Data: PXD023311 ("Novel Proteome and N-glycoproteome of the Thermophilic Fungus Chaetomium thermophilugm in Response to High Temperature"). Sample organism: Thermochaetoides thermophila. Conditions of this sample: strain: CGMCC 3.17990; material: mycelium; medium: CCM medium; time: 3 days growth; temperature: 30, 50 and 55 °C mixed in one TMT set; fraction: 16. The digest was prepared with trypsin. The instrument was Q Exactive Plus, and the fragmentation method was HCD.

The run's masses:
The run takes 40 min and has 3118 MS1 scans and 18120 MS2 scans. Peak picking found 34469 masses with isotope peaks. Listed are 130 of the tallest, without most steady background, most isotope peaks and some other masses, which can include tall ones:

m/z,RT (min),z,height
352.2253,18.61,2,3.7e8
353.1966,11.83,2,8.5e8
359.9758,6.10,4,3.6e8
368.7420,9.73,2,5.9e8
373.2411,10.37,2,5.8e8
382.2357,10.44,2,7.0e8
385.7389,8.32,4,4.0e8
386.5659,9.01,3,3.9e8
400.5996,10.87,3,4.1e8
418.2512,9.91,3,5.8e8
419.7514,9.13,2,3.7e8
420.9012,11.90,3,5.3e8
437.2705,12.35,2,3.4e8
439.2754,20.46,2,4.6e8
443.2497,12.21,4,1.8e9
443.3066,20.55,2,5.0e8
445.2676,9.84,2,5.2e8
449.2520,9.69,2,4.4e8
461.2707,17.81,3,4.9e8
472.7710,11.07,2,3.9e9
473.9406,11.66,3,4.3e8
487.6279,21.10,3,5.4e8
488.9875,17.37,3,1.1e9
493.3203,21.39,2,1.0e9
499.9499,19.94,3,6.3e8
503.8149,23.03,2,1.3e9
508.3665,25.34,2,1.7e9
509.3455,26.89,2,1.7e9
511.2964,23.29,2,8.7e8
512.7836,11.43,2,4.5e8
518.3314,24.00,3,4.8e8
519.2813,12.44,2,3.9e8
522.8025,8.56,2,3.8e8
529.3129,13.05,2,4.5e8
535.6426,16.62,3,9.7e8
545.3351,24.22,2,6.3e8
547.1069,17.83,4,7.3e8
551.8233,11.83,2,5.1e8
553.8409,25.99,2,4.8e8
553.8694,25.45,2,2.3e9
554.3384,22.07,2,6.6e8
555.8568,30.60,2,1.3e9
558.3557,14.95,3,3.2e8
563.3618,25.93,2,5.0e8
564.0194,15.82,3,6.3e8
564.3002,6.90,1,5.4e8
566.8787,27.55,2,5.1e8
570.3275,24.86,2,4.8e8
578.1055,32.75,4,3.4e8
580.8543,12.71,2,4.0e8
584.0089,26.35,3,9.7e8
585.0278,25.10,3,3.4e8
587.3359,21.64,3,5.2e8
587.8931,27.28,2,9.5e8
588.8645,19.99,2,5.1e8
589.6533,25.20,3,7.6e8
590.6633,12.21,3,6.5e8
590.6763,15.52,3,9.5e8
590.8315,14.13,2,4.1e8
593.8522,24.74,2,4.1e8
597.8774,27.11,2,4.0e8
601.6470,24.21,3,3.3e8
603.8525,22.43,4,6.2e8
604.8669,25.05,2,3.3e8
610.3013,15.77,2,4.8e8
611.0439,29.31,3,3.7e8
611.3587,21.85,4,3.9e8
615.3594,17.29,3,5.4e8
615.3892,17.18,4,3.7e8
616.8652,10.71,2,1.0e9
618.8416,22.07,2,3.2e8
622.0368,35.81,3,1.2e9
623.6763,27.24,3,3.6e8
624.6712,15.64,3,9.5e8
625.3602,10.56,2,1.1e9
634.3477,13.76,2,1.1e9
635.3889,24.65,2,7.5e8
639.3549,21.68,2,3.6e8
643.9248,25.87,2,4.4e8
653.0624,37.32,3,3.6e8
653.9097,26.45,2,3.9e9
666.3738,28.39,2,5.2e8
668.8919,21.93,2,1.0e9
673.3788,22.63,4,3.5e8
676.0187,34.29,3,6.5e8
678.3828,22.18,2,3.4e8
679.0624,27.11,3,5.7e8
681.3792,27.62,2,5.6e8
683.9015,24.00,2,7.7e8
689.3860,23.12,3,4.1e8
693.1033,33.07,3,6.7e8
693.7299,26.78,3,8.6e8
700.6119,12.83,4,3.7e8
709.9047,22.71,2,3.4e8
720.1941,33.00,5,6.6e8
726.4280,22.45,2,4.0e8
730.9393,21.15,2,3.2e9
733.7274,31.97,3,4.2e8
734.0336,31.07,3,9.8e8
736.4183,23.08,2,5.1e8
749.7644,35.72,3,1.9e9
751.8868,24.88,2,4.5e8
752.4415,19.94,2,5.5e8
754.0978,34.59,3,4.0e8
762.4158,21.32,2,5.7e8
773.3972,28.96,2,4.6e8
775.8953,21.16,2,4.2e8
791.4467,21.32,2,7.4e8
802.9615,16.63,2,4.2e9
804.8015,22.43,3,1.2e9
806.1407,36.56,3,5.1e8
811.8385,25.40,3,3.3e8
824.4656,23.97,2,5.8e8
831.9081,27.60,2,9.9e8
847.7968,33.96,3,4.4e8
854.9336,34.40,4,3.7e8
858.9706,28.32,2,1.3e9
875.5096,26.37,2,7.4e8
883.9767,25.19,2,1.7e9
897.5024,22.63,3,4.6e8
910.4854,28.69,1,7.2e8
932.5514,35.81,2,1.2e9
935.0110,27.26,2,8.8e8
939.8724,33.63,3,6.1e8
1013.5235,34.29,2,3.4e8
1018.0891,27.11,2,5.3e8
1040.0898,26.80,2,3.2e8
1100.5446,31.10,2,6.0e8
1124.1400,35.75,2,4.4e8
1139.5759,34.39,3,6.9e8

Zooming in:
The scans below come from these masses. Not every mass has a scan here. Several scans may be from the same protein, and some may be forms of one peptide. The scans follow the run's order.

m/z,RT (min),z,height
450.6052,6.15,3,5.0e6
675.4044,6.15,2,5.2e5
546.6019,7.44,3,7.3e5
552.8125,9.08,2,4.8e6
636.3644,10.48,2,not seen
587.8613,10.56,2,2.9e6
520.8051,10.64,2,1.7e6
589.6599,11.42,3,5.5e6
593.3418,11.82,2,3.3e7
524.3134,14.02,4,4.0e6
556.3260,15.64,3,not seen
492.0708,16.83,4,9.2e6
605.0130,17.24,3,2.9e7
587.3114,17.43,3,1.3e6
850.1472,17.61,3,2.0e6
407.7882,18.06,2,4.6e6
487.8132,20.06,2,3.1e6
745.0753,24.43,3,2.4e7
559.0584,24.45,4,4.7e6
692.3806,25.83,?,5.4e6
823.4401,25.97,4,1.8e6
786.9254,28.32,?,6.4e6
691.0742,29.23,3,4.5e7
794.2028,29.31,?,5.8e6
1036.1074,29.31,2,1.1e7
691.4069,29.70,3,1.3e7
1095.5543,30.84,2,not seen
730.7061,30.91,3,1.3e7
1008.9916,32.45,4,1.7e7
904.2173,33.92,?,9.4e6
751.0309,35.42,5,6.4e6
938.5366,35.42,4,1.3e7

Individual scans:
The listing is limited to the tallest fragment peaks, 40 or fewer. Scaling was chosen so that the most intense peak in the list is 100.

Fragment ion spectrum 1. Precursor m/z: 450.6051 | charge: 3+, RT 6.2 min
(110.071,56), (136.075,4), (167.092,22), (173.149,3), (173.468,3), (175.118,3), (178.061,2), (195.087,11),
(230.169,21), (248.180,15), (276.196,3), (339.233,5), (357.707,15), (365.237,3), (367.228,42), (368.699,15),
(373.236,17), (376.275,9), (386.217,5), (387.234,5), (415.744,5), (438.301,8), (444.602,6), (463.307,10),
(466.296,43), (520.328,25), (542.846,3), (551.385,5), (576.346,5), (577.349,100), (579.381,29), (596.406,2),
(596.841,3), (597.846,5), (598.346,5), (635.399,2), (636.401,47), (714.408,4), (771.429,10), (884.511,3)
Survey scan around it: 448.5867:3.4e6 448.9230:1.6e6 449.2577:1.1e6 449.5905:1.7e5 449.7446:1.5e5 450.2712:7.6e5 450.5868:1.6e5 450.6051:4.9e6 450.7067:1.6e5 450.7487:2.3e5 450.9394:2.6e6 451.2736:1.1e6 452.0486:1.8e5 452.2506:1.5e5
Peak labels: immonium H at 110.071, internal-GH-CO at 167.092, internal-GH at 195.087, tag ion at 230.169, a1 at 339.233, y5^2 at 357.707, b1 at 367.228, y1 at 376.275, y6^2 at 386.217, b5^2 at 387.234, b6^2 at 415.744, a2 at 438.301, parent-H2O^3 at 444.602, y2 at 463.307, b2 at 466.296, y3 at 520.328, a3 at 551.385, y4 at 577.349, b3 at 579.381, b4 at 636.401, y5 at 714.408, y6 at 771.429, y7 at 884.511
Best candidate: (tmt)-HVIGHGGSK(tmt)
Est. probability: 0.99
Alternative assignments: none in contention
Source protein: Putative SCP160 protein (CTHT_0044100, G0S906, Chaetomium thermophilum)

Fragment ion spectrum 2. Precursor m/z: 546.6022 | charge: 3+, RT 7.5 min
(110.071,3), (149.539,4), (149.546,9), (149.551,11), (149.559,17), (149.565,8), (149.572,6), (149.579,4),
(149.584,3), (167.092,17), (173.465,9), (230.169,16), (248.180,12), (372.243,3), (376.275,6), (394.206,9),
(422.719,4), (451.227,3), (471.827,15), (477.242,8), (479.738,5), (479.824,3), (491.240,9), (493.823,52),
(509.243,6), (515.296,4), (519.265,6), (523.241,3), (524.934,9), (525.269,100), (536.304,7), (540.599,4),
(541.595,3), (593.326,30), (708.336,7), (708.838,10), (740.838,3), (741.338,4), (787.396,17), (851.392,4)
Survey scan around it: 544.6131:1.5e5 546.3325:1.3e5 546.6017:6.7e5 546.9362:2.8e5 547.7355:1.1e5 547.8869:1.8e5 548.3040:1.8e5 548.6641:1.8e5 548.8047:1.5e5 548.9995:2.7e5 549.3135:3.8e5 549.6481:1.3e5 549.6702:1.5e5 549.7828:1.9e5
Peak labels: immonium H at 110.071, tag ion at 230.169, b2 at 372.243, y1 at 376.275, y4^2 at 394.206, y5^2 at 422.719, y6^2 at 451.227, b8^2 at 523.241, parent-CH4SO^3 at 525.269, y2 at 536.304, parent-H2O^3 at 540.599, y3 at 593.326, b7-CH4SO at 787.396, b7 at 851.392
Best candidate: (tmt)-AAM(ox)SMGGH(cam)GC(cam)K(tmt)
Est. probability: 0.40
Alternative assignments: (tmt)-AAMSM(ox)GGH(cam)GC(cam)K(tmt) (confidence 0.30); something else (confidence 0.30)
Source protein: Copper transport protein (CTHT_0071990, G0SFS9, Chaetomium thermophilum), if the peptide is right

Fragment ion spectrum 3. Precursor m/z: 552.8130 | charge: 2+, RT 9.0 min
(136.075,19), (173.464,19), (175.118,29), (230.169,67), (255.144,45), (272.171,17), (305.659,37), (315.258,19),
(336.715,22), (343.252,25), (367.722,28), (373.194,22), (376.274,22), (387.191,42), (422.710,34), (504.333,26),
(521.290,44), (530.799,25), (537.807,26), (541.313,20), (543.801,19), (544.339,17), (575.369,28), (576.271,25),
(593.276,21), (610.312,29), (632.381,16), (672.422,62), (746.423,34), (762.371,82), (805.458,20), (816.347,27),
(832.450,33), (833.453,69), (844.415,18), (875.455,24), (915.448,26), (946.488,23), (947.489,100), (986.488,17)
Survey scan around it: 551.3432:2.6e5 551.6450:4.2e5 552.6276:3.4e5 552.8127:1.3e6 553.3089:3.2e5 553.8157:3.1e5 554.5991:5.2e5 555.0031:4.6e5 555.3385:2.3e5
Peak labels: y1 at 175.118, tag ion at 230.169, y2-NH3 at 255.144, y2 at 272.171, a1 at 315.258, b1 at 343.252, b4 at 632.381, b5 at 746.423, y7 at 762.371, a6 at 805.458, b6 at 833.453
Best candidate: (tmt)-ISTTNSPR
Est. probability: 0.99
Alternative assignments: none in contention
Source protein: General negative regulator of transcription subunit (CTHT_0046170, G0S9K1, Chaetomium thermophilum)

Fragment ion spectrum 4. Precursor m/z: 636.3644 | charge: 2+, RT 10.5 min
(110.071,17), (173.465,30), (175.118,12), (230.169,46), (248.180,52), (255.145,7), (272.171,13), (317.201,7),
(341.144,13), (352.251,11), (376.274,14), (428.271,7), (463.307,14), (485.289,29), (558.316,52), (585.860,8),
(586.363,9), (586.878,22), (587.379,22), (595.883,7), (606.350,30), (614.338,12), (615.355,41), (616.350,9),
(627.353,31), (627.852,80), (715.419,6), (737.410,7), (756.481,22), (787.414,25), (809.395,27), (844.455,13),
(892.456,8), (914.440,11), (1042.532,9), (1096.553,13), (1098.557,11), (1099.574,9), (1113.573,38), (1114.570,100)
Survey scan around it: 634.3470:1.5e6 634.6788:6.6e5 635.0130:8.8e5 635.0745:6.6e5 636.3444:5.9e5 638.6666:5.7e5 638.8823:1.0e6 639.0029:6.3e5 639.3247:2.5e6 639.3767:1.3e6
Peak labels: y1 at 175.118, tag ion at 230.169, y2-NH3 at 255.145, y2 at 272.171, b1 at 317.201, y3 at 428.271, b4 at 616.350, parent-NH3^2 at 627.852, b5 at 715.419, b6 at 844.455
Best candidate: (tmt)-SIGEVERPR
Est. probability: 0.99
Alternative assignments: none in contention
Source protein: DUF7624 domain-containing protein (CTHT_0058270, G0SCS6, Chaetomium thermophilum)

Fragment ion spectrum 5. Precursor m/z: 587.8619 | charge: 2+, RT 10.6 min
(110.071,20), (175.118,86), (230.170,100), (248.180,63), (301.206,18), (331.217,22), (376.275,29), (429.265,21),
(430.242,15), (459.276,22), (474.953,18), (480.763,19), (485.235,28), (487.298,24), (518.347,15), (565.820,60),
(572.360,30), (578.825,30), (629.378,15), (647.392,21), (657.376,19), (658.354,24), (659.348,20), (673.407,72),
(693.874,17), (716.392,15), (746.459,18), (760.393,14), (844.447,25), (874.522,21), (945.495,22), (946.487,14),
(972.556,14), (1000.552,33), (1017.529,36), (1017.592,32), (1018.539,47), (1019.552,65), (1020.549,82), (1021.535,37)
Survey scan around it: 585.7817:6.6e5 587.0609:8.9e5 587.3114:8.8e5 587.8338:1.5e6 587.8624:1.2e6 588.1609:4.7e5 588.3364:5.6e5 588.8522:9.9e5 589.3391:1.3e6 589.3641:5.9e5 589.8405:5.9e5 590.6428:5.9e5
Peak labels: tag ion at 230.170, b1 at 301.206, y1 at 376.275, b2 at 429.265, y3 at 518.347, y4-H2O at 629.378, y4 at 647.392, b4 at 657.376, y5 at 746.459, y6 at 874.522
Best candidate: (tmt)-AQVEAAK(tmt)
Est. probability: 0.90
Alternative assignments: none in contention
Source protein: Putative SCP160 protein (CTHT_0044100, G0S906, Chaetomium thermophilum)
Likely co-fragmented peptide: (tmt)-TQLTPTER/2 at m/z 587.83, with y1 at 175.118, b2 at 459.276, b3 at 572.360, b4 at 673.407, y6 at 716.392, y7 at 844.447, b7 at 1000.552

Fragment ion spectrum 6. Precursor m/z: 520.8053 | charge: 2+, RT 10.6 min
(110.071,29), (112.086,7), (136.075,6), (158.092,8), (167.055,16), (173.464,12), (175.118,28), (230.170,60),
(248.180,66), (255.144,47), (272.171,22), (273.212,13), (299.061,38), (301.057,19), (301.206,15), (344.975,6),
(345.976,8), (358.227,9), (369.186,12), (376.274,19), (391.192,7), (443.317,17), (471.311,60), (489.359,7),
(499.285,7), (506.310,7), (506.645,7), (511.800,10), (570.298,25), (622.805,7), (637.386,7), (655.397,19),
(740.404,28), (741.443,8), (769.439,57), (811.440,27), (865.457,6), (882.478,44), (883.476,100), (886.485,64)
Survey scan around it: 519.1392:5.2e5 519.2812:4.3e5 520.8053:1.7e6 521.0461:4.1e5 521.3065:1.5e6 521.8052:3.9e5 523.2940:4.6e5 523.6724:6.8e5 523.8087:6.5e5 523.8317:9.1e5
Peak labels: immonium R-NH3 at 112.086, y1-NH3 at 158.092, y1 at 175.118, tag ion at 230.170, y2-NH3 at 255.144, y2 at 272.171, a1 at 273.212, b1 at 301.206, b2 at 358.227, y3-NH3 at 369.186, a3 at 443.317, b3 at 471.311, parent-H2O^2 at 511.800, y5 at 570.298, b5-H2O at 637.386, b5 at 655.397, y7 at 740.404, a6 at 741.443, b6 at 769.439
Best candidate: (tmt)-AGLPSNPR
Est. probability: 0.85
Alternative assignments: something else (confidence 0.15)

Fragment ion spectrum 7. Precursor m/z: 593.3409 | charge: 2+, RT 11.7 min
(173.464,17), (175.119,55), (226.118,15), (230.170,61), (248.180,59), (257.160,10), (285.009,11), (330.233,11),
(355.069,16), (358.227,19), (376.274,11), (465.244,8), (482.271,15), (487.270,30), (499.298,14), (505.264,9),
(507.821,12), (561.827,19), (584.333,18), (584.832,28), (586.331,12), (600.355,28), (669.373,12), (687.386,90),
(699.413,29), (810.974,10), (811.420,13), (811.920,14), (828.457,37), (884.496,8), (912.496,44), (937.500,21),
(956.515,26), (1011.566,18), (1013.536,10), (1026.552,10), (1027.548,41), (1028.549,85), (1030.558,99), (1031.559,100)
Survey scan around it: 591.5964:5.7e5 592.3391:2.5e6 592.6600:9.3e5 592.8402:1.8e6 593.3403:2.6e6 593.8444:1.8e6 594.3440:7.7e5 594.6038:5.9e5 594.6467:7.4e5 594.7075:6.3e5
Peak labels: y1 at 175.119, internal-PQ at 226.118, tag ion at 230.170, y2-NH3 at 257.160, a1 at 330.233, b1 at 358.227, y4-NH3 at 482.271, b2 at 487.270, y4 at 499.298, parent-H2O^2 at 584.333, parent-NH3^2 at 584.832, y5 at 586.331, b3 at 600.355, b4-H2O at 669.373, b4 at 687.386, y6 at 699.413, y7 at 828.457, a6 at 884.496, b6 at 912.496, b7 at 1011.566
Best candidate: (tmt)-QELSPQVR
Est. probability: 0.99
Alternative assignments: none in contention
Source protein: Putative SCP160 protein (CTHT_0044100, G0S906, Chaetomium thermophilum)

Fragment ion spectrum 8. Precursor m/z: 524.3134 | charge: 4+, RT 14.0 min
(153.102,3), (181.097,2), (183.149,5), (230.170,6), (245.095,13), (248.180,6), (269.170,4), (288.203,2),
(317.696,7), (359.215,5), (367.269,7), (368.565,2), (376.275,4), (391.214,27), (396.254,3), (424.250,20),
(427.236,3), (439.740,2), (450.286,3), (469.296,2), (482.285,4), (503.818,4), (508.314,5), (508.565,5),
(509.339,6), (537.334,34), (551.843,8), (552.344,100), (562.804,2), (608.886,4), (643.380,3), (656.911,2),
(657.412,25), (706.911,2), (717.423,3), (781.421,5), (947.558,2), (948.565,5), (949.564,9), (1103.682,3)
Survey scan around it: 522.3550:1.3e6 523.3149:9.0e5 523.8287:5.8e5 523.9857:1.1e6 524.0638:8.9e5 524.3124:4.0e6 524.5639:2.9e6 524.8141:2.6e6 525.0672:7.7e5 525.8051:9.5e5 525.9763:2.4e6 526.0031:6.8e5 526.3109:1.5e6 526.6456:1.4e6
Peak labels: tag ion at 230.170, internal-PM(ox) at 245.095, b3^2 at 269.170, b4^2 at 317.696, y2^2 at 367.269, y6^3 at 368.565, y1 at 376.275, b5^2 at 391.214, a2 at 396.254, b2 at 424.250, b6^2 at 439.740, y5^2 at 503.818, parent-CH4SO^4 at 508.314, parent-CH4SO^4 isotope at 508.565, a3 at 509.339, b3 at 537.334, y6^2 at 552.344, y7^2 at 608.886, y8^2 at 657.412, b5-CH4SO at 717.423, b5 at 781.421, y6 at 1103.682
Best candidate: (tmt)-GHIPM(ox)PLPGTDK(tmt)K(tmt)
Est. probability: 0.99
Alternative assignments: none in contention
Source protein: Carboxypeptidase (CTHT_0061740, G0SFE3, Chaetomium thermophilum)

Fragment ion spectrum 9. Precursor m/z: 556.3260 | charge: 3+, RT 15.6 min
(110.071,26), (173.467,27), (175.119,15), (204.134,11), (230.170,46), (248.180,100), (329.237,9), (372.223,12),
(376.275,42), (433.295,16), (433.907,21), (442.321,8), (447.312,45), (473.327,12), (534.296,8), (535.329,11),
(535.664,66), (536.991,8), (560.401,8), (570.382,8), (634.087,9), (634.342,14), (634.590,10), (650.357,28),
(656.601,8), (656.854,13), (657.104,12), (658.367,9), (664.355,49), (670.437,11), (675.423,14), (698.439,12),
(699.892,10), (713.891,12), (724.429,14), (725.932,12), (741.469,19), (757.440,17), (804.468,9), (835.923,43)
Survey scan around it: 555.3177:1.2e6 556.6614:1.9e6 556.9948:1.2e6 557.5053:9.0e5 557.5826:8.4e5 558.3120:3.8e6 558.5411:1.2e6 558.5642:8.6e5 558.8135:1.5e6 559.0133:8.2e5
Peak labels: no assignments
Best candidate: unknown

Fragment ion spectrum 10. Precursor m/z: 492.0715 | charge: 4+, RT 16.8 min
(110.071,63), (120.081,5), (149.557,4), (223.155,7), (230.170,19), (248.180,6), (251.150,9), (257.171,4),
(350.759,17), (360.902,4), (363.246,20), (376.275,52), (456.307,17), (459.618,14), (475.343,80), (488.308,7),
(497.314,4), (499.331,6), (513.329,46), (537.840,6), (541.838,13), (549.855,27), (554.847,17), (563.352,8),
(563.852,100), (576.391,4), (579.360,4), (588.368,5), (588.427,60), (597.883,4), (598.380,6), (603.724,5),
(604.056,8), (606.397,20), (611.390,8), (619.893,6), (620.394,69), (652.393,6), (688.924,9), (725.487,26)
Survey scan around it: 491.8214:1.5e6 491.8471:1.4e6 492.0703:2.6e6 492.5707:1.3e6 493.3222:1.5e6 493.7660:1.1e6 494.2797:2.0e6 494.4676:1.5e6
Peak labels: immonium H at 110.071, internal-IH-CO at 223.155, tag ion at 230.170, internal-IH at 251.150, b2^2 at 350.759, y4^2 at 363.246, y1 at 376.275, b4^2 at 456.307, b8^3 at 459.618, y2 at 475.343, b9^3 at 497.314, b5^2 at 513.329, b6-H2O^2 at 554.847, b6^2 at 563.852, y3 at 588.427, b7-H2O^2 at 611.390, b7^2 at 620.394, b8^2 at 688.924, y4 at 725.487
Best candidate: (tmt)-IK(tmt)PNNTIHLVK(tmt) as its M+1 isotope
Est. probability: 0.99
Alternative assignments: none in contention
Source protein: Ubiquitin-like protein (CTHT_0058630, G0SCW7, Chaetomium thermophilum)

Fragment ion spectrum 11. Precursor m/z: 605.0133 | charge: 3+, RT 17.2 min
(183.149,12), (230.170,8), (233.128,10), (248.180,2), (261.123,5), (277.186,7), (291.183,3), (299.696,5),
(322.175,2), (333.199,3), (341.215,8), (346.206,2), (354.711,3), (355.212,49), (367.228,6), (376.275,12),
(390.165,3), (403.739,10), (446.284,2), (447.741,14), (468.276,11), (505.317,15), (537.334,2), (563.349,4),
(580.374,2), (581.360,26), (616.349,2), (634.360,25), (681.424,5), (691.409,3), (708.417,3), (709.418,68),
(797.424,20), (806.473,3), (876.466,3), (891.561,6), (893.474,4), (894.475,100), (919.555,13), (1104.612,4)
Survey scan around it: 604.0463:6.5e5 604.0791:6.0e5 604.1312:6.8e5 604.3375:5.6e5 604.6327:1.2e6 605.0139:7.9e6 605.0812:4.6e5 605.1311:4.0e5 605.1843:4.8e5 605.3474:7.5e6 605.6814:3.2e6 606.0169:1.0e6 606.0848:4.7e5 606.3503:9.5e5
Peak labels: tag ion at 230.170, internal-PY-CO at 233.128, internal-PY at 261.123, b3^2 at 291.183, b4-H2O^2 at 346.206, b4^2 at 355.212, b1 at 367.228, y1 at 376.275, internal-PYE at 390.165, b5^2 at 403.739, y5^2 at 447.741, b2 at 468.276, y2 at 505.317, b3-H2O at 563.349, b3 at 581.360, y3-H2O at 616.349, y3 at 634.360, a4 at 681.424, b4-H2O at 691.409, b4 at 709.418, y4 at 797.424, b5 at 806.473, y5-H2O at 876.466, a6 at 891.561, y5 at 894.475, b6 at 919.555, y7 at 1104.612
Best candidate: (tmt)-HTLQPLPYEEK(tmt)
Est. probability: 0.99
Alternative assignments: none in contention
Source protein: Putative 37S ribosomal protein (CTHT_0066870, G0SGM5, Chaetomium thermophilum)

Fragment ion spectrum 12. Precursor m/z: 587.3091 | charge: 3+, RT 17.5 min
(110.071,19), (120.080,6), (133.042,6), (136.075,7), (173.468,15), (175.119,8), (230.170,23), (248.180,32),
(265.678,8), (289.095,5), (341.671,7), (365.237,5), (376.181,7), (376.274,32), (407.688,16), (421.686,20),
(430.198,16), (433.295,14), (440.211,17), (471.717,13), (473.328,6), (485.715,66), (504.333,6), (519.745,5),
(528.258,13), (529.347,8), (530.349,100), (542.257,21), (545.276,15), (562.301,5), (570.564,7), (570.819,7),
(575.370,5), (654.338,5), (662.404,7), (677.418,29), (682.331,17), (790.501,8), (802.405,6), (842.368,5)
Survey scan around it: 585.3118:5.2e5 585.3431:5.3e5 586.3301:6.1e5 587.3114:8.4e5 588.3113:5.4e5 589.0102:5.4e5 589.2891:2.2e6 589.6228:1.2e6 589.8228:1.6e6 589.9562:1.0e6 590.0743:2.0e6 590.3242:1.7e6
Peak labels: immonium H at 110.071, immonium F at 120.080, immonium C(cam) at 133.042, tag ion at 230.170, y3^2 at 265.678, internal-C(cam)Q at 289.095, b4^2 at 341.671, y1 at 376.274, b5^2 at 421.686, y2 at 433.295, b6^2 at 485.715, y3 at 530.349, b7^2 at 542.257, b3 at 545.276, a4 at 654.338, y4 at 677.418, b4 at 682.331, y5 at 790.501, b5 at 842.368
Best candidate: (tmt)-DAEHC(cam)QLFPGK(tmt)
Est. probability: 0.99
Alternative assignments: none in contention
Source protein: Phospholipase D1 (CTHT_0046000, G0S9I4, Chaetomium thermophilum)

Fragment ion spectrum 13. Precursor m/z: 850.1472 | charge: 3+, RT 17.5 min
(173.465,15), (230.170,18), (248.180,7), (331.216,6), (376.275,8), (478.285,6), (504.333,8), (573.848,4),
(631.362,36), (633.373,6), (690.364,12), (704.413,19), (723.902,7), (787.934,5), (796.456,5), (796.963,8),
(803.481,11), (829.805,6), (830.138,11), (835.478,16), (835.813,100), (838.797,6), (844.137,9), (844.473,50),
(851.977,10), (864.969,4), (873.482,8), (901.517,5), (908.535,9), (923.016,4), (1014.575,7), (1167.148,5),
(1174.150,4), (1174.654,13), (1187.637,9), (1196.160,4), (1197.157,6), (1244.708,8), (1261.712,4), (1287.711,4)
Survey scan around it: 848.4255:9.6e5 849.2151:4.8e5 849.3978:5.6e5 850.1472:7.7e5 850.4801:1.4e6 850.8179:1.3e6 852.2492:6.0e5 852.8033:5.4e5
Peak labels: no assignments
Best candidate: no reliable match

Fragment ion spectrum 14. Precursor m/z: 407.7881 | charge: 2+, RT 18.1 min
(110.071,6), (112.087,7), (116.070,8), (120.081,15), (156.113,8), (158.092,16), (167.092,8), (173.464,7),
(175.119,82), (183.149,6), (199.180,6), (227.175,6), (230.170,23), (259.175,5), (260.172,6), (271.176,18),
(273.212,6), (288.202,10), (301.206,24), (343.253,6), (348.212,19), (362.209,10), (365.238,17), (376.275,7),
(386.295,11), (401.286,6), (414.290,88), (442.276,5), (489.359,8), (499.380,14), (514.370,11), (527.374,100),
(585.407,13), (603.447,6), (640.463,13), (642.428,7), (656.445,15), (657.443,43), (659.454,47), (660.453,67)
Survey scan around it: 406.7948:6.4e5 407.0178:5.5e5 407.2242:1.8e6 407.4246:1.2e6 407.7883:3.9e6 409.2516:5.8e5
Peak labels: no assignments
Best candidate: unidentified

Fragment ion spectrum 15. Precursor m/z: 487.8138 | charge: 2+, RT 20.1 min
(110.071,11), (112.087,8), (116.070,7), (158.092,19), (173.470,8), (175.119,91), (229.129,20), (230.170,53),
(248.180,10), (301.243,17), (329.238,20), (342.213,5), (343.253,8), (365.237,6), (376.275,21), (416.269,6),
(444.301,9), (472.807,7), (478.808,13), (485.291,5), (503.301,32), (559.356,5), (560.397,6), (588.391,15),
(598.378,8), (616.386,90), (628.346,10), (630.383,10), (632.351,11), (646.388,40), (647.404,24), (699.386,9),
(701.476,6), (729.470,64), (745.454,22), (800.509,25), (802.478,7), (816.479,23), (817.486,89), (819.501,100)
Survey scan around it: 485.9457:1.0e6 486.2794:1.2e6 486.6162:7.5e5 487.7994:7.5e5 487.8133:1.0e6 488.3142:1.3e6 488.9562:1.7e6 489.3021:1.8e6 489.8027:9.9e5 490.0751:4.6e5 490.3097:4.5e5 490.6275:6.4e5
Peak labels: immonium R-NH3 at 112.087, y1-NH3 at 158.092, y1 at 175.119, y2-NH3 at 229.129, tag ion at 230.170, a1 at 301.243, b1 at 329.238, y3-NH3 at 342.213, b2 at 416.269, parent-H2O^2 at 478.808, b3-H2O at 485.291, b3 at 503.301, y5 at 559.356, a4 at 588.391, b4-H2O at 598.378, b4 at 616.386, y6 at 646.388, a5 at 701.476, b5 at 729.470, b6 at 800.509
Best candidate: (tmt)-VSSLLAR
Est. probability: 0.99
Alternative assignments: none in contention
Source protein: Putative pre-mRNA splicing protein (CTHT_0038140, G0S8A6, Chaetomium thermophilum)

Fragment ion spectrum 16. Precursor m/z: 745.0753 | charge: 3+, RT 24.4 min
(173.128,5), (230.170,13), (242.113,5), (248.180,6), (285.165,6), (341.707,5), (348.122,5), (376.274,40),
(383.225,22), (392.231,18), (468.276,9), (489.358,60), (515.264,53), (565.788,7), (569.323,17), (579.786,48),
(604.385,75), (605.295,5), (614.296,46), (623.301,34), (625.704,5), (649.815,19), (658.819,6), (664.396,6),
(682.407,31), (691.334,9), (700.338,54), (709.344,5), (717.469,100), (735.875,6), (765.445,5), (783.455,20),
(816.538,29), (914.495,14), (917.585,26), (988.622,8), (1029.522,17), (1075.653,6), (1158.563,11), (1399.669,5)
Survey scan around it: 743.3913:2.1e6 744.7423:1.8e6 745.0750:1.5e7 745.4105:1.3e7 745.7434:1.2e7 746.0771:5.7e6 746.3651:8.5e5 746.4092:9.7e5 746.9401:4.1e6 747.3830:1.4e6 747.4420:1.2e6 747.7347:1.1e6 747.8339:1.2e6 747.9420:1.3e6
Peak labels: tag ion at 230.170, b3^2 at 285.165, b4^2 at 341.707, internal-TMD at 348.122, y1 at 376.274, b5-H2O^2 at 383.225, b5^2 at 392.231, b2 at 468.276, y2 at 489.358, b7^2 at 515.264, b3 at 569.323, b8^2 at 579.786, y3 at 604.385, b9-H2O^2 at 614.296, b9^2 at 623.301, b10-H2O^2 at 649.815, b10^2 at 658.819, b4-H2O at 664.396, b4 at 682.407, b11-H2O^2 at 700.338, b11^2 at 709.344, y4 at 717.469, b5-H2O at 765.445, b5 at 783.455, y5 at 816.538, b6 at 914.495, y6 at 917.585, y7 at 988.622, b7 at 1029.522, y8 at 1075.653, b8 at 1158.563, b11-H2O at 1399.669
Best candidate: (tmt)-THTITMDESATVLDLK(tmt)
Est. probability: 0.99
Alternative assignments: none in contention
Source protein: Ubiquitin-like protein (CTHT_0058630, G0SCW7, Chaetomium thermophilum)

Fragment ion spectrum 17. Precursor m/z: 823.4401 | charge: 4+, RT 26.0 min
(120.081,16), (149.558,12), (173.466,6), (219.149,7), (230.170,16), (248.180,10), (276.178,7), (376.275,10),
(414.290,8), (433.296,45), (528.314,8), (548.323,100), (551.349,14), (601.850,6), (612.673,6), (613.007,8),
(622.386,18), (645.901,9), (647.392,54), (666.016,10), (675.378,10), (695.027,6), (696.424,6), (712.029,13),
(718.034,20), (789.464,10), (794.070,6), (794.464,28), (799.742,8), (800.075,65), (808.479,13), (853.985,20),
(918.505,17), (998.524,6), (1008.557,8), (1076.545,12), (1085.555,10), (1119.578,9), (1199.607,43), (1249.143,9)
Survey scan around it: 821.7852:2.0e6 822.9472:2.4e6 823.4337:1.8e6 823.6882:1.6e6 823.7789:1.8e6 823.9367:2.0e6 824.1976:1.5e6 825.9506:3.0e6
Peak labels: immonium F at 120.081, tag ion at 230.170, b3^2 at 276.178, y1 at 376.275, b2 at 414.290, y2 at 433.296, y3 at 548.323, b3 at 551.349, b12^3 at 612.673, b12^3 isotope at 613.007, b4 at 622.386, b8^2 at 645.901, y4 at 647.392, b13^3 at 666.016, b14^3 at 695.027, b9^2 at 696.424, b10^2 at 789.464, y5 at 794.464, b17^3 at 800.075, b11^2 at 853.985, b12^2 at 918.505, b13^2 at 998.524, y7 at 1008.557, b15-H2O^2 at 1076.545, b15^2 at 1085.555, b17^2 at 1199.607, b18^2 at 1249.143
Best candidate: (tmt)-AIHAPVDK(tmt)TWEEC(cam)SSIDVFVN(deam)GK(tmt)
Est. probability: 0.99
Alternative assignments: none in contention
Source protein: Carboxypeptidase (CTHT_0061740, G0SFE3, Chaetomium thermophilum)

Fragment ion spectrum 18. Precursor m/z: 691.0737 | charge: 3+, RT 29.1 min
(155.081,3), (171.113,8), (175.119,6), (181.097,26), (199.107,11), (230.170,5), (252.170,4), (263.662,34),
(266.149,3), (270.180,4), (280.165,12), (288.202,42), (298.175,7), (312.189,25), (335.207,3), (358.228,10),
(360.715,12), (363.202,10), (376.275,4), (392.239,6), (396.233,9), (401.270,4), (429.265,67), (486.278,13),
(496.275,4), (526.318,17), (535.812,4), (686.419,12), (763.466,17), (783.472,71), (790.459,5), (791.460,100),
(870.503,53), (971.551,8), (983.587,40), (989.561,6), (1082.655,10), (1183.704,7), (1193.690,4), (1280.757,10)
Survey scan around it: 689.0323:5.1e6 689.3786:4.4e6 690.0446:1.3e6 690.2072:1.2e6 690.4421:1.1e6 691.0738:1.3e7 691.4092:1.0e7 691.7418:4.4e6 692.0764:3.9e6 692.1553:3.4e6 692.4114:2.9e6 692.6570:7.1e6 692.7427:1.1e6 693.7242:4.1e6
Peak labels: internal-PG at 155.081, internal-GL at 171.113, y1 at 175.119, internal-PT-H2O at 181.097, internal-PT at 199.107, tag ion at 230.170, internal-APP at 266.149, internal-PTV-H2O at 280.165, y2 at 288.202, internal-PTV at 298.175, b1 at 358.228, internal-APPP at 363.202, y7^2 at 392.239, a2 at 401.270, b2 at 429.265, internal-PGLID at 496.275, b3 at 526.318, y6 at 686.419, a6 at 763.466, y7 at 783.472, b6 at 791.460, y8 at 870.503, b8-H2O at 971.551, y9 at 983.587, b8 at 989.561, y10 at 1082.655, y11 at 1183.704, y12 at 1280.757
Best candidate: (tmt)-QAPPPAPTVLSPGLIDLR
Est. probability: 0.99
Alternative assignments: none in contention
Source protein: Putative tRNA-binding protein (CTHT_0035530, G0S6Y9, Chaetomium thermophilum)

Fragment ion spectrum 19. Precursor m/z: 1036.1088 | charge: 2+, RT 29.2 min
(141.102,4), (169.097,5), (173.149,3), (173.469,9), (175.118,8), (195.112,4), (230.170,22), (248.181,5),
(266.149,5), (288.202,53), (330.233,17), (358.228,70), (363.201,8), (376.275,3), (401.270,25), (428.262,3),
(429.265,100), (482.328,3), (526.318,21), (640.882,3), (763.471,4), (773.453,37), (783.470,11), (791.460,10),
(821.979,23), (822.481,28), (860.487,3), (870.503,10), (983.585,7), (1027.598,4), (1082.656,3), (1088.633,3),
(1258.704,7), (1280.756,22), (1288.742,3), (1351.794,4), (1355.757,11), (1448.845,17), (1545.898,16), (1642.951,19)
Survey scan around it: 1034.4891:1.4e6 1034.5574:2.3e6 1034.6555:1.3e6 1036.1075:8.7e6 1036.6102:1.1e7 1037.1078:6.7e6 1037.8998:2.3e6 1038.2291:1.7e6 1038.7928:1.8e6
Same neutral mass as scan 18, in a different charge state and at about the same time. The peaks in common include that scan's b6, y1, y2, y7, y8, y9, y10 and y12.
Peak labels: internal-AP-CO at 141.102, internal-AP at 169.097, y1 at 175.118, internal-PP at 195.112, tag ion at 230.170, internal-APP at 266.149, y2 at 288.202, a1 at 330.233, b1 at 358.228, internal-APPP at 363.201, a2 at 401.270, b2 at 429.265, b3 at 526.318, y12^2 at 640.882, a6 at 763.471, y15^2 at 773.453, y7 at 783.470, b6 at 791.460, y16^2 at 821.979, y16^2 isotope at 822.481, y8 at 870.503, y9 at 983.585, parent-NH3^2 at 1027.598, y10 at 1082.656, b9 at 1088.633, y12 at 1280.756, b11 at 1288.742, y13 at 1351.794, y14 at 1448.845, y15 at 1545.898, y16 at 1642.951
Best candidate: (tmt)-QAPPPAPTVLSPGLIDLR
Est. probability: 0.99
Alternative assignments: none in contention
Source protein: Putative tRNA-binding protein (CTHT_0035530, G0S6Y9, Chaetomium thermophilum)

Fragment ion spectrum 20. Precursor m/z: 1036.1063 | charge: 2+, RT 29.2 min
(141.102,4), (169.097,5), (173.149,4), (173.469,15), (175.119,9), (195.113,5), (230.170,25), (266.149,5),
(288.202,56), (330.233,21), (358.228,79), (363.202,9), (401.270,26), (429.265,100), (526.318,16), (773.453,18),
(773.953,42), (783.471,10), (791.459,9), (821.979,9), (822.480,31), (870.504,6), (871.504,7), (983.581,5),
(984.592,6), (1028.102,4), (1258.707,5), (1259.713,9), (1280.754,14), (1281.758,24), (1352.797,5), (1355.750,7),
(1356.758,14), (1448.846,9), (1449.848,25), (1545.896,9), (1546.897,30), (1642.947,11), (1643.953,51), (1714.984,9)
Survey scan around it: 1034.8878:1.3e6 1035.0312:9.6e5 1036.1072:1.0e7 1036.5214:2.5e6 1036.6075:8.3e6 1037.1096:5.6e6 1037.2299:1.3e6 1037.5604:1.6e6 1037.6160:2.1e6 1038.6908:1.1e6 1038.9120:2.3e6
The same neutral mass as scan 18, at another charge and at about the same time. The peaks in common include that scan's b3, b6, y1, y2, y7, y8, y9 and y12.
Peak labels: internal-AP-CO at 141.102, internal-AP at 169.097, y1 at 175.119, internal-PP at 195.113, tag ion at 230.170, internal-APP at 266.149, y2 at 288.202, a1 at 330.233, b1 at 358.228, internal-APPP at 363.202, a2 at 401.270, b2 at 429.265, b3 at 526.318, y15^2 at 773.453, y7 at 783.471, b6 at 791.459, y16^2 at 821.979, y8 at 870.504, y9 at 983.581, y9 isotope at 984.592, y12 at 1280.754, y14 at 1448.846, y15 at 1545.896, y16 at 1642.947
Best candidate: (tmt)-QAPPPAPTVLSPGLIDLR
Est. probability: 0.99
Alternative assignments: none in contention
Source protein: Putative tRNA-binding protein (CTHT_0035530, G0S6Y9, Chaetomium thermophilum)

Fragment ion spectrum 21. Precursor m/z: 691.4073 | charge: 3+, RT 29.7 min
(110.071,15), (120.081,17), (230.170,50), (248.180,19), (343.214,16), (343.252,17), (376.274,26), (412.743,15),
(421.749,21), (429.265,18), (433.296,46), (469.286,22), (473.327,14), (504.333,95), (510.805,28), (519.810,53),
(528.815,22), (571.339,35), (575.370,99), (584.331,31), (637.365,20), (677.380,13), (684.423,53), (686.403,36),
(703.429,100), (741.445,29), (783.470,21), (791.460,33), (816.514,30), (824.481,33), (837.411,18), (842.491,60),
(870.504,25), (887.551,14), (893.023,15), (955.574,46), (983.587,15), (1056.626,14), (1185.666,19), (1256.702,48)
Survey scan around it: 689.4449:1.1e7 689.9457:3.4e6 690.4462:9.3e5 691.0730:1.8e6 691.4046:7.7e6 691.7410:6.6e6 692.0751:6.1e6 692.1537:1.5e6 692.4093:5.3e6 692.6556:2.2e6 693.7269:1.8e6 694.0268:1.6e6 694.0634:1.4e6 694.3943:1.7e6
Peak labels: tag ion at 230.170, b2 at 429.265, y7 at 783.470, b6 at 791.460, y8 at 870.504, y9 at 983.587
Best candidate: (tmt)-QAPPPAPTVLSPGLIDLR as its M+1 isotope
Est. probability: 0.85
Alternative assignments: something else (confidence 0.15)
Source protein: Putative tRNA-binding protein (CTHT_0035530, G0S6Y9, Chaetomium thermophilum)

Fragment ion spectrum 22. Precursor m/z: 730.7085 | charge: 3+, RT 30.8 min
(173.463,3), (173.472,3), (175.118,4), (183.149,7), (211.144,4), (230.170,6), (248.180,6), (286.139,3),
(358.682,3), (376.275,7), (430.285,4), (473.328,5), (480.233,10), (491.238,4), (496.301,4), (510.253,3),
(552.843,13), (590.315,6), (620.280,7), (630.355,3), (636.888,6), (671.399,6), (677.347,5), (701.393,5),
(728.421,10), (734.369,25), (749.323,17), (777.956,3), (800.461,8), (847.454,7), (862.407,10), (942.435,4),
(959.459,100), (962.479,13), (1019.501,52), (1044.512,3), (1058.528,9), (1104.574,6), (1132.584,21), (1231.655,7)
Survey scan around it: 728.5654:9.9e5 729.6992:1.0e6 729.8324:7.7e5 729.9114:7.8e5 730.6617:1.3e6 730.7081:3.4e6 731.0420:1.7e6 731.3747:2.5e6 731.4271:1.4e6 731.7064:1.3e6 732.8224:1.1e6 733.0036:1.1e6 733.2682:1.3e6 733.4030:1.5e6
Peak labels: y1 at 175.118, internal-PL-CO at 183.149, internal-PL at 211.144, tag ion at 230.170, internal-GLN(deam) at 286.139, b2 at 430.285, y8^2 at 480.233, y4 at 491.238, b3 at 590.315, y5 at 620.280, b4 at 677.347, b5 at 734.369, y6 at 749.323, b6 at 847.454, y7 at 862.407, y8-NH3 at 942.435, y8 at 959.459, b7 at 962.479, b8 at 1019.501, y9 at 1058.528, b9 at 1132.584, b10 at 1231.655
Best candidate: (tmt)-TVC(cam)SGLN(deam)GLVPLEEMQGR
Est. probability: 0.99
Alternative assignments: none in contention
Source protein: Putative tRNA-binding protein (CTHT_0035530, G0S6Y9, Chaetomium thermophilum)

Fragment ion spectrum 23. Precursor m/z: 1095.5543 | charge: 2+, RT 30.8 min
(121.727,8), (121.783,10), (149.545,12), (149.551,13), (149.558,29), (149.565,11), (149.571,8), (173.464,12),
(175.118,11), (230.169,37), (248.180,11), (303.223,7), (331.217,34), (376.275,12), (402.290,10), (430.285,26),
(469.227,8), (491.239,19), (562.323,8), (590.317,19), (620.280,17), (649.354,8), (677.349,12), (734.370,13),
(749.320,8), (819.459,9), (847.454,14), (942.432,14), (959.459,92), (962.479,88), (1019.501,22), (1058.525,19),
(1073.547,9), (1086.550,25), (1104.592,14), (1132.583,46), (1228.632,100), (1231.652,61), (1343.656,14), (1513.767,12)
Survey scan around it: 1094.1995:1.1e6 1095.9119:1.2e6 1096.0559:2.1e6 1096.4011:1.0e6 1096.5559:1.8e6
The same neutral mass as scan 22, at another charge and at about the same time. The peaks in common include that scan's b9, b10, y1, y4, y5, y6, y8 and y9.
Peak labels: y1 at 175.118, tag ion at 230.169, a1 at 303.223, b1 at 331.217, a2 at 402.290, b2 at 430.285, internal-PLEE at 469.227, y4 at 491.239, a3 at 562.323, b3 at 590.317, y5 at 620.280, a4 at 649.354, b4 at 677.349, b5 at 734.370, y6 at 749.320, a6 at 819.459, b6 at 847.454, y8-NH3 at 942.432, y8 at 959.459, b7 at 962.479, b8 at 1019.501, y9 at 1058.525, parent-H2O^2 at 1086.550, a9 at 1104.592, b9 at 1132.583, y11 at 1228.632, b10 at 1231.652, y12 at 1343.656, y14 at 1513.767
Best candidate: (tmt)-TVC(cam)SGLN(deam)GLVPLEEMQGR
Est. probability: 0.99
Alternative assignments: none in contention
Source protein: Putative tRNA-binding protein (CTHT_0035530, G0S6Y9, Chaetomium thermophilum)

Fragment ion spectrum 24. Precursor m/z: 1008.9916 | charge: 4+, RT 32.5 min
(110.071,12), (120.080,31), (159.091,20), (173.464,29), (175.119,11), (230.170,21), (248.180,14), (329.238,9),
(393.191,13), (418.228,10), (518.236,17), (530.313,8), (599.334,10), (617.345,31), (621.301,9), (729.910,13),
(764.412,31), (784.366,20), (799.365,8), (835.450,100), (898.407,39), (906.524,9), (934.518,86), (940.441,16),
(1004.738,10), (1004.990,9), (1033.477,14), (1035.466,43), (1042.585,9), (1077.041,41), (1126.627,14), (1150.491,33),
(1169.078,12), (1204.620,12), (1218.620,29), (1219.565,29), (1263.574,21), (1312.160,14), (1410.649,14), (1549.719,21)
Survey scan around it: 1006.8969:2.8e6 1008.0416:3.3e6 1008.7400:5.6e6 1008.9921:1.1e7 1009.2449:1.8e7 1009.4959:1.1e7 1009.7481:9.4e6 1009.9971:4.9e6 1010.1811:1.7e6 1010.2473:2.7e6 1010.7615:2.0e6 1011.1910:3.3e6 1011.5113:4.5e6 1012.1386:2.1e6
Peak labels: immonium H at 110.071, immonium F at 120.080, immonium W at 159.091, y1 at 175.119, tag ion at 230.170, b1 at 329.238, y3 at 393.191, y8^2 at 518.236, b3 at 530.313, b4-H2O at 599.334, b4 at 617.345, y5 at 621.301, b5 at 764.412, y6 at 784.366, b6 at 835.450, y7 at 898.407, a7 at 906.524, b7 at 934.518, y15^2 at 940.441, y23^3 at 1033.477, y8 at 1035.466, b15^2 at 1077.041, y9 at 1150.491, b17^2 at 1169.078, b18^2 at 1218.620, y10 at 1263.574, y11 at 1410.649, y23^2 at 1549.719
Best candidate: (tmt)-VSNSFAVPFEEDEK(tmt)DPSVWFLDHNYVESMR as its M+1 isotope
Est. probability: 0.99
Alternative assignments: none in contention
Source protein: 26S proteasome regulatory subunit-like protein (CTHT_0005020, G0RY12, Chaetomium thermophilum)

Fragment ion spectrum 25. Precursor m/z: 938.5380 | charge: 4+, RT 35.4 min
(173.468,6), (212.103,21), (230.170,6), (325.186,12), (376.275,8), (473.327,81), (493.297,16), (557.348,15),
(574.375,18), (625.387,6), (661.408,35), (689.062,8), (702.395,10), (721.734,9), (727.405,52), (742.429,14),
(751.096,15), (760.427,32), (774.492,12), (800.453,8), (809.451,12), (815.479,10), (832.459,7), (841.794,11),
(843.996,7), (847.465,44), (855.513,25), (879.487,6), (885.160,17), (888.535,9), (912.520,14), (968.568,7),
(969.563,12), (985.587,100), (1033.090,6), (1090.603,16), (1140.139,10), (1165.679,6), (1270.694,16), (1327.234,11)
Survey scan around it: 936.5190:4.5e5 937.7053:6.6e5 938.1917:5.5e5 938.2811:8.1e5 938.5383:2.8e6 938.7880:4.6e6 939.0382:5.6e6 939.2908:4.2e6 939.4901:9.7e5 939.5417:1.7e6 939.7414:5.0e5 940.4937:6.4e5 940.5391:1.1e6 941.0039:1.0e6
Peak labels: internal-PN at 212.103, tag ion at 230.170, internal-LPN at 325.186, y1 at 376.275, y2 at 473.327, y7^2 at 493.297, b3 at 557.348, y3 at 574.375, y4 at 661.408, b17^3 at 689.062, b11^2 at 702.395, b18^3 at 727.405, b5 at 742.429, b19^3 at 760.427, y5 at 774.492, b20^3 at 809.451, b13^2 at 815.479, b14^2 at 843.996, b21^3 at 847.465, b6 at 855.513, b22^3 at 885.160, y6 at 888.535, b15^2 at 912.520, y7-NH3 at 968.568, y7 at 985.587, b17^2 at 1033.090, b18^2 at 1090.603, b19^2 at 1140.139, b9 at 1165.679, b21^2 at 1270.694, b22^2 at 1327.234
Best candidate: (tmt)-VLDGQLPVNHTILGHLQDVFNLLPNLSTPK(tmt)
Est. probability: 0.99
Alternative assignments: none in contention
Source protein: 26S proteasome regulatory subunit-like protein (CTHT_0005020, G0RY12, Chaetomium thermophilum)

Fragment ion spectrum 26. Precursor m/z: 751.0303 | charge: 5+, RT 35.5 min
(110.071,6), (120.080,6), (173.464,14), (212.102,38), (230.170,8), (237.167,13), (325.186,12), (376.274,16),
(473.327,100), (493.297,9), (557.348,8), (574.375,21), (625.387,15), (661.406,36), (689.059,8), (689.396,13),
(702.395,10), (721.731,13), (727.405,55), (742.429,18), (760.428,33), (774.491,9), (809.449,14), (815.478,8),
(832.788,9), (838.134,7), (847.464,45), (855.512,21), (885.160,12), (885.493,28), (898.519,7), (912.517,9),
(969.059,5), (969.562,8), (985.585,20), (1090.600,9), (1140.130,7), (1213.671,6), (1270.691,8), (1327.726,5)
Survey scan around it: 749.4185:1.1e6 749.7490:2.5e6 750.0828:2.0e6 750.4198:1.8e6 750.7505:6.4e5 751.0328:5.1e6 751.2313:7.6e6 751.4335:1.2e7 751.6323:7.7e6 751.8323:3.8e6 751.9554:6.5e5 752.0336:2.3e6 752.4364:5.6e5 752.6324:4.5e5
The same neutral mass as scan 25, at another charge and at about the same time. Shared peaks include that scan's b22^3, y1, y2, y3, y4, y5, y7 and y7^2.
Peak labels: immonium H at 110.071, immonium F at 120.080, internal-PN at 212.102, tag ion at 230.170, y2^2 at 237.167, internal-LPN at 325.186, y1 at 376.274, y2 at 473.327, y7^2 at 493.297, b3 at 557.348, y3 at 574.375, y4 at 661.406, b17^3 at 689.059, b17^3 isotope at 689.396, b11^2 at 702.395, b18^3 at 727.405, b5 at 742.429, b19^3 at 760.428, y5 at 774.491, b20^3 at 809.449, b13^2 at 815.478, b21^3 at 847.464, b6 at 855.512, b22^3 at 885.160, b22^3 isotope at 885.493, b15^2 at 912.517, b16^2 at 969.059, b16^2 isotope at 969.562, y7 at 985.585, b18^2 at 1090.600, b19^2 at 1140.130, b20^2 at 1213.671, b21^2 at 1270.691
Best candidate: (tmt)-VLDGQLPVNHTILGHLQDVFNLLPNLSTPK(tmt)
Est. probability: 0.99
Alternative assignments: none in contention
Source protein: 26S proteasome regulatory subunit-like protein (CTHT_0005020, G0RY12, Chaetomium thermophilum)

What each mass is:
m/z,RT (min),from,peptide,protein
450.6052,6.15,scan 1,(tmt)-HVIGHGGSK(tmt),Putative SCP160 protein (G0S906)
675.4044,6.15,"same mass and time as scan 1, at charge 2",(tmt)-HVIGHGGSK(tmt),Putative SCP160 protein (G0S906)
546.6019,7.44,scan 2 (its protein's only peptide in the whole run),(tmt)-AAM(ox)SMGGH(cam)GC(cam)K(tmt) (only a guess),"Copper transport protein (G0SFS9), if the peptide is right (rests on one peptide)"
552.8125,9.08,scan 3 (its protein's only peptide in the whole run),(tmt)-ISTTNSPR,General negative regulator of transcription subunit (G0S9K1) (rests on one peptide)
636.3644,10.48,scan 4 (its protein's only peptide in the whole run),(tmt)-SIGEVERPR,DUF7624 domain-containing protein (G0SCS6) (rests on one peptide)
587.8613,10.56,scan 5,(tmt)-AQVEAAK(tmt),Putative SCP160 protein (G0S906)
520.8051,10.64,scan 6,(tmt)-AGLPSNPR,-
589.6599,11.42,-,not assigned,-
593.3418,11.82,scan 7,(tmt)-QELSPQVR,Putative SCP160 protein (G0S906)
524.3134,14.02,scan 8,(tmt)-GHIPM(ox)PLPGTDK(tmt)K(tmt),Carboxypeptidase (G0SFE3)
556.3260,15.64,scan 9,not assigned,-
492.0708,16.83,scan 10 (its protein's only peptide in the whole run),(tmt)-IK(tmt)PNNTIHLVK(tmt) as its M+1 isotope,Ubiquitin-like protein (G0SCW7) (rests on one peptide)
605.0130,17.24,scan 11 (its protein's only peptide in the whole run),(tmt)-HTLQPLPYEEK(tmt),Putative 37S ribosomal protein (G0SGM5) (rests on one peptide)
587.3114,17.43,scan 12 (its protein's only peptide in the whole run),(tmt)-DAEHC(cam)QLFPGK(tmt),Phospholipase D1 (G0S9I4) (rests on one peptide)
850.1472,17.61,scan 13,not assigned,-
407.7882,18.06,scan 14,not assigned,-
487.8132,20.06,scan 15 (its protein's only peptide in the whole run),(tmt)-VSSLLAR,Putative pre-mRNA splicing protein (G0S8A6) (rests on one peptide)
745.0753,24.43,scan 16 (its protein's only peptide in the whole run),(tmt)-THTITMDESATVLDLK(tmt),Ubiquitin-like protein (G0SCW7) (rests on one peptide)
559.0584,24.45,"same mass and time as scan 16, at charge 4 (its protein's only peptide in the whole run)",(tmt)-THTITMDESATVLDLK(tmt),Ubiquitin-like protein (G0SCW7) (rests on one peptide)
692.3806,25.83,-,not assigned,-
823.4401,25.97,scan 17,(tmt)-AIHAPVDK(tmt)TWEEC(cam)SSIDVFVN(deam)GK(tmt),Carboxypeptidase (G0SFE3)
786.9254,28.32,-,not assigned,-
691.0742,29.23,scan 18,(tmt)-QAPPPAPTVLSPGLIDLR,Putative tRNA-binding protein (G0S6Y9)
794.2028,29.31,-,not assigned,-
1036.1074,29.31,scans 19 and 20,(tmt)-QAPPPAPTVLSPGLIDLR,Putative tRNA-binding protein (G0S6Y9)
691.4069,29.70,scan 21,(tmt)-QAPPPAPTVLSPGLIDLR as its M+1 isotope,Putative tRNA-binding protein (G0S6Y9)
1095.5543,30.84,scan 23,(tmt)-TVC(cam)SGLN(deam)GLVPLEEMQGR,Putative tRNA-binding protein (G0S6Y9)
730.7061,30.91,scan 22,(tmt)-TVC(cam)SGLN(deam)GLVPLEEMQGR,Putative tRNA-binding protein (G0S6Y9)
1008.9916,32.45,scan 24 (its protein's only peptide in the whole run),(tmt)-VSNSFAVPFEEDEK(tmt)DPSVWFLDHNYVESMR as its M+1 isotope,26S proteasome regulatory subunit-like protein (G0RY12) (rests on one peptide)
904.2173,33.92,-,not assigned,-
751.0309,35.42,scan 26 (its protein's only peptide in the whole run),(tmt)-VLDGQLPVNHTILGHLQDVFNLLPNLSTPK(tmt),26S proteasome regulatory subunit-like protein (G0RY12) (rests on one peptide)
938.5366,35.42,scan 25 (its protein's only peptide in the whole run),(tmt)-VLDGQLPVNHTILGHLQDVFNLLPNLSTPK(tmt),26S proteasome regulatory subunit-like protein (G0RY12) (rests on one peptide)

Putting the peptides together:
- Scans 1, 5 and 7: 3 peptides of Putative SCP160 protein (CTHT_0044100, G0S906, Chaetomium thermophilum). These scans cover residues 552-559, 914-920 and 1217-1225 of its 1279 residues.
- Scans 8 and 17: 2 peptides of Carboxypeptidase (CTHT_0061740, G0SFE3, Chaetomium thermophilum). These scans cover residues 304-316 and 382-404 of its 578 residues.
- Scans 10 and 16: 2 peptides of Ubiquitin-like protein (CTHT_0058630, G0SCW7, Chaetomium thermophilum). These scans cover residues 27-42 and 78-88 of its 455 residues.
- Scans 18, 19, 20, 21, 22 and 23: 2 peptides of Putative tRNA-binding protein (CTHT_0035530, G0S6Y9, Chaetomium thermophilum). These scans cover residues 202-219 and 261-278 of its 406 residues.
- Scans 24, 25 and 26: 2 peptides of 26S proteasome regulatory subunit-like protein (CTHT_0005020, G0RY12, Chaetomium thermophilum). These scans cover residues 59-88 and 224-253 of its 353 residues.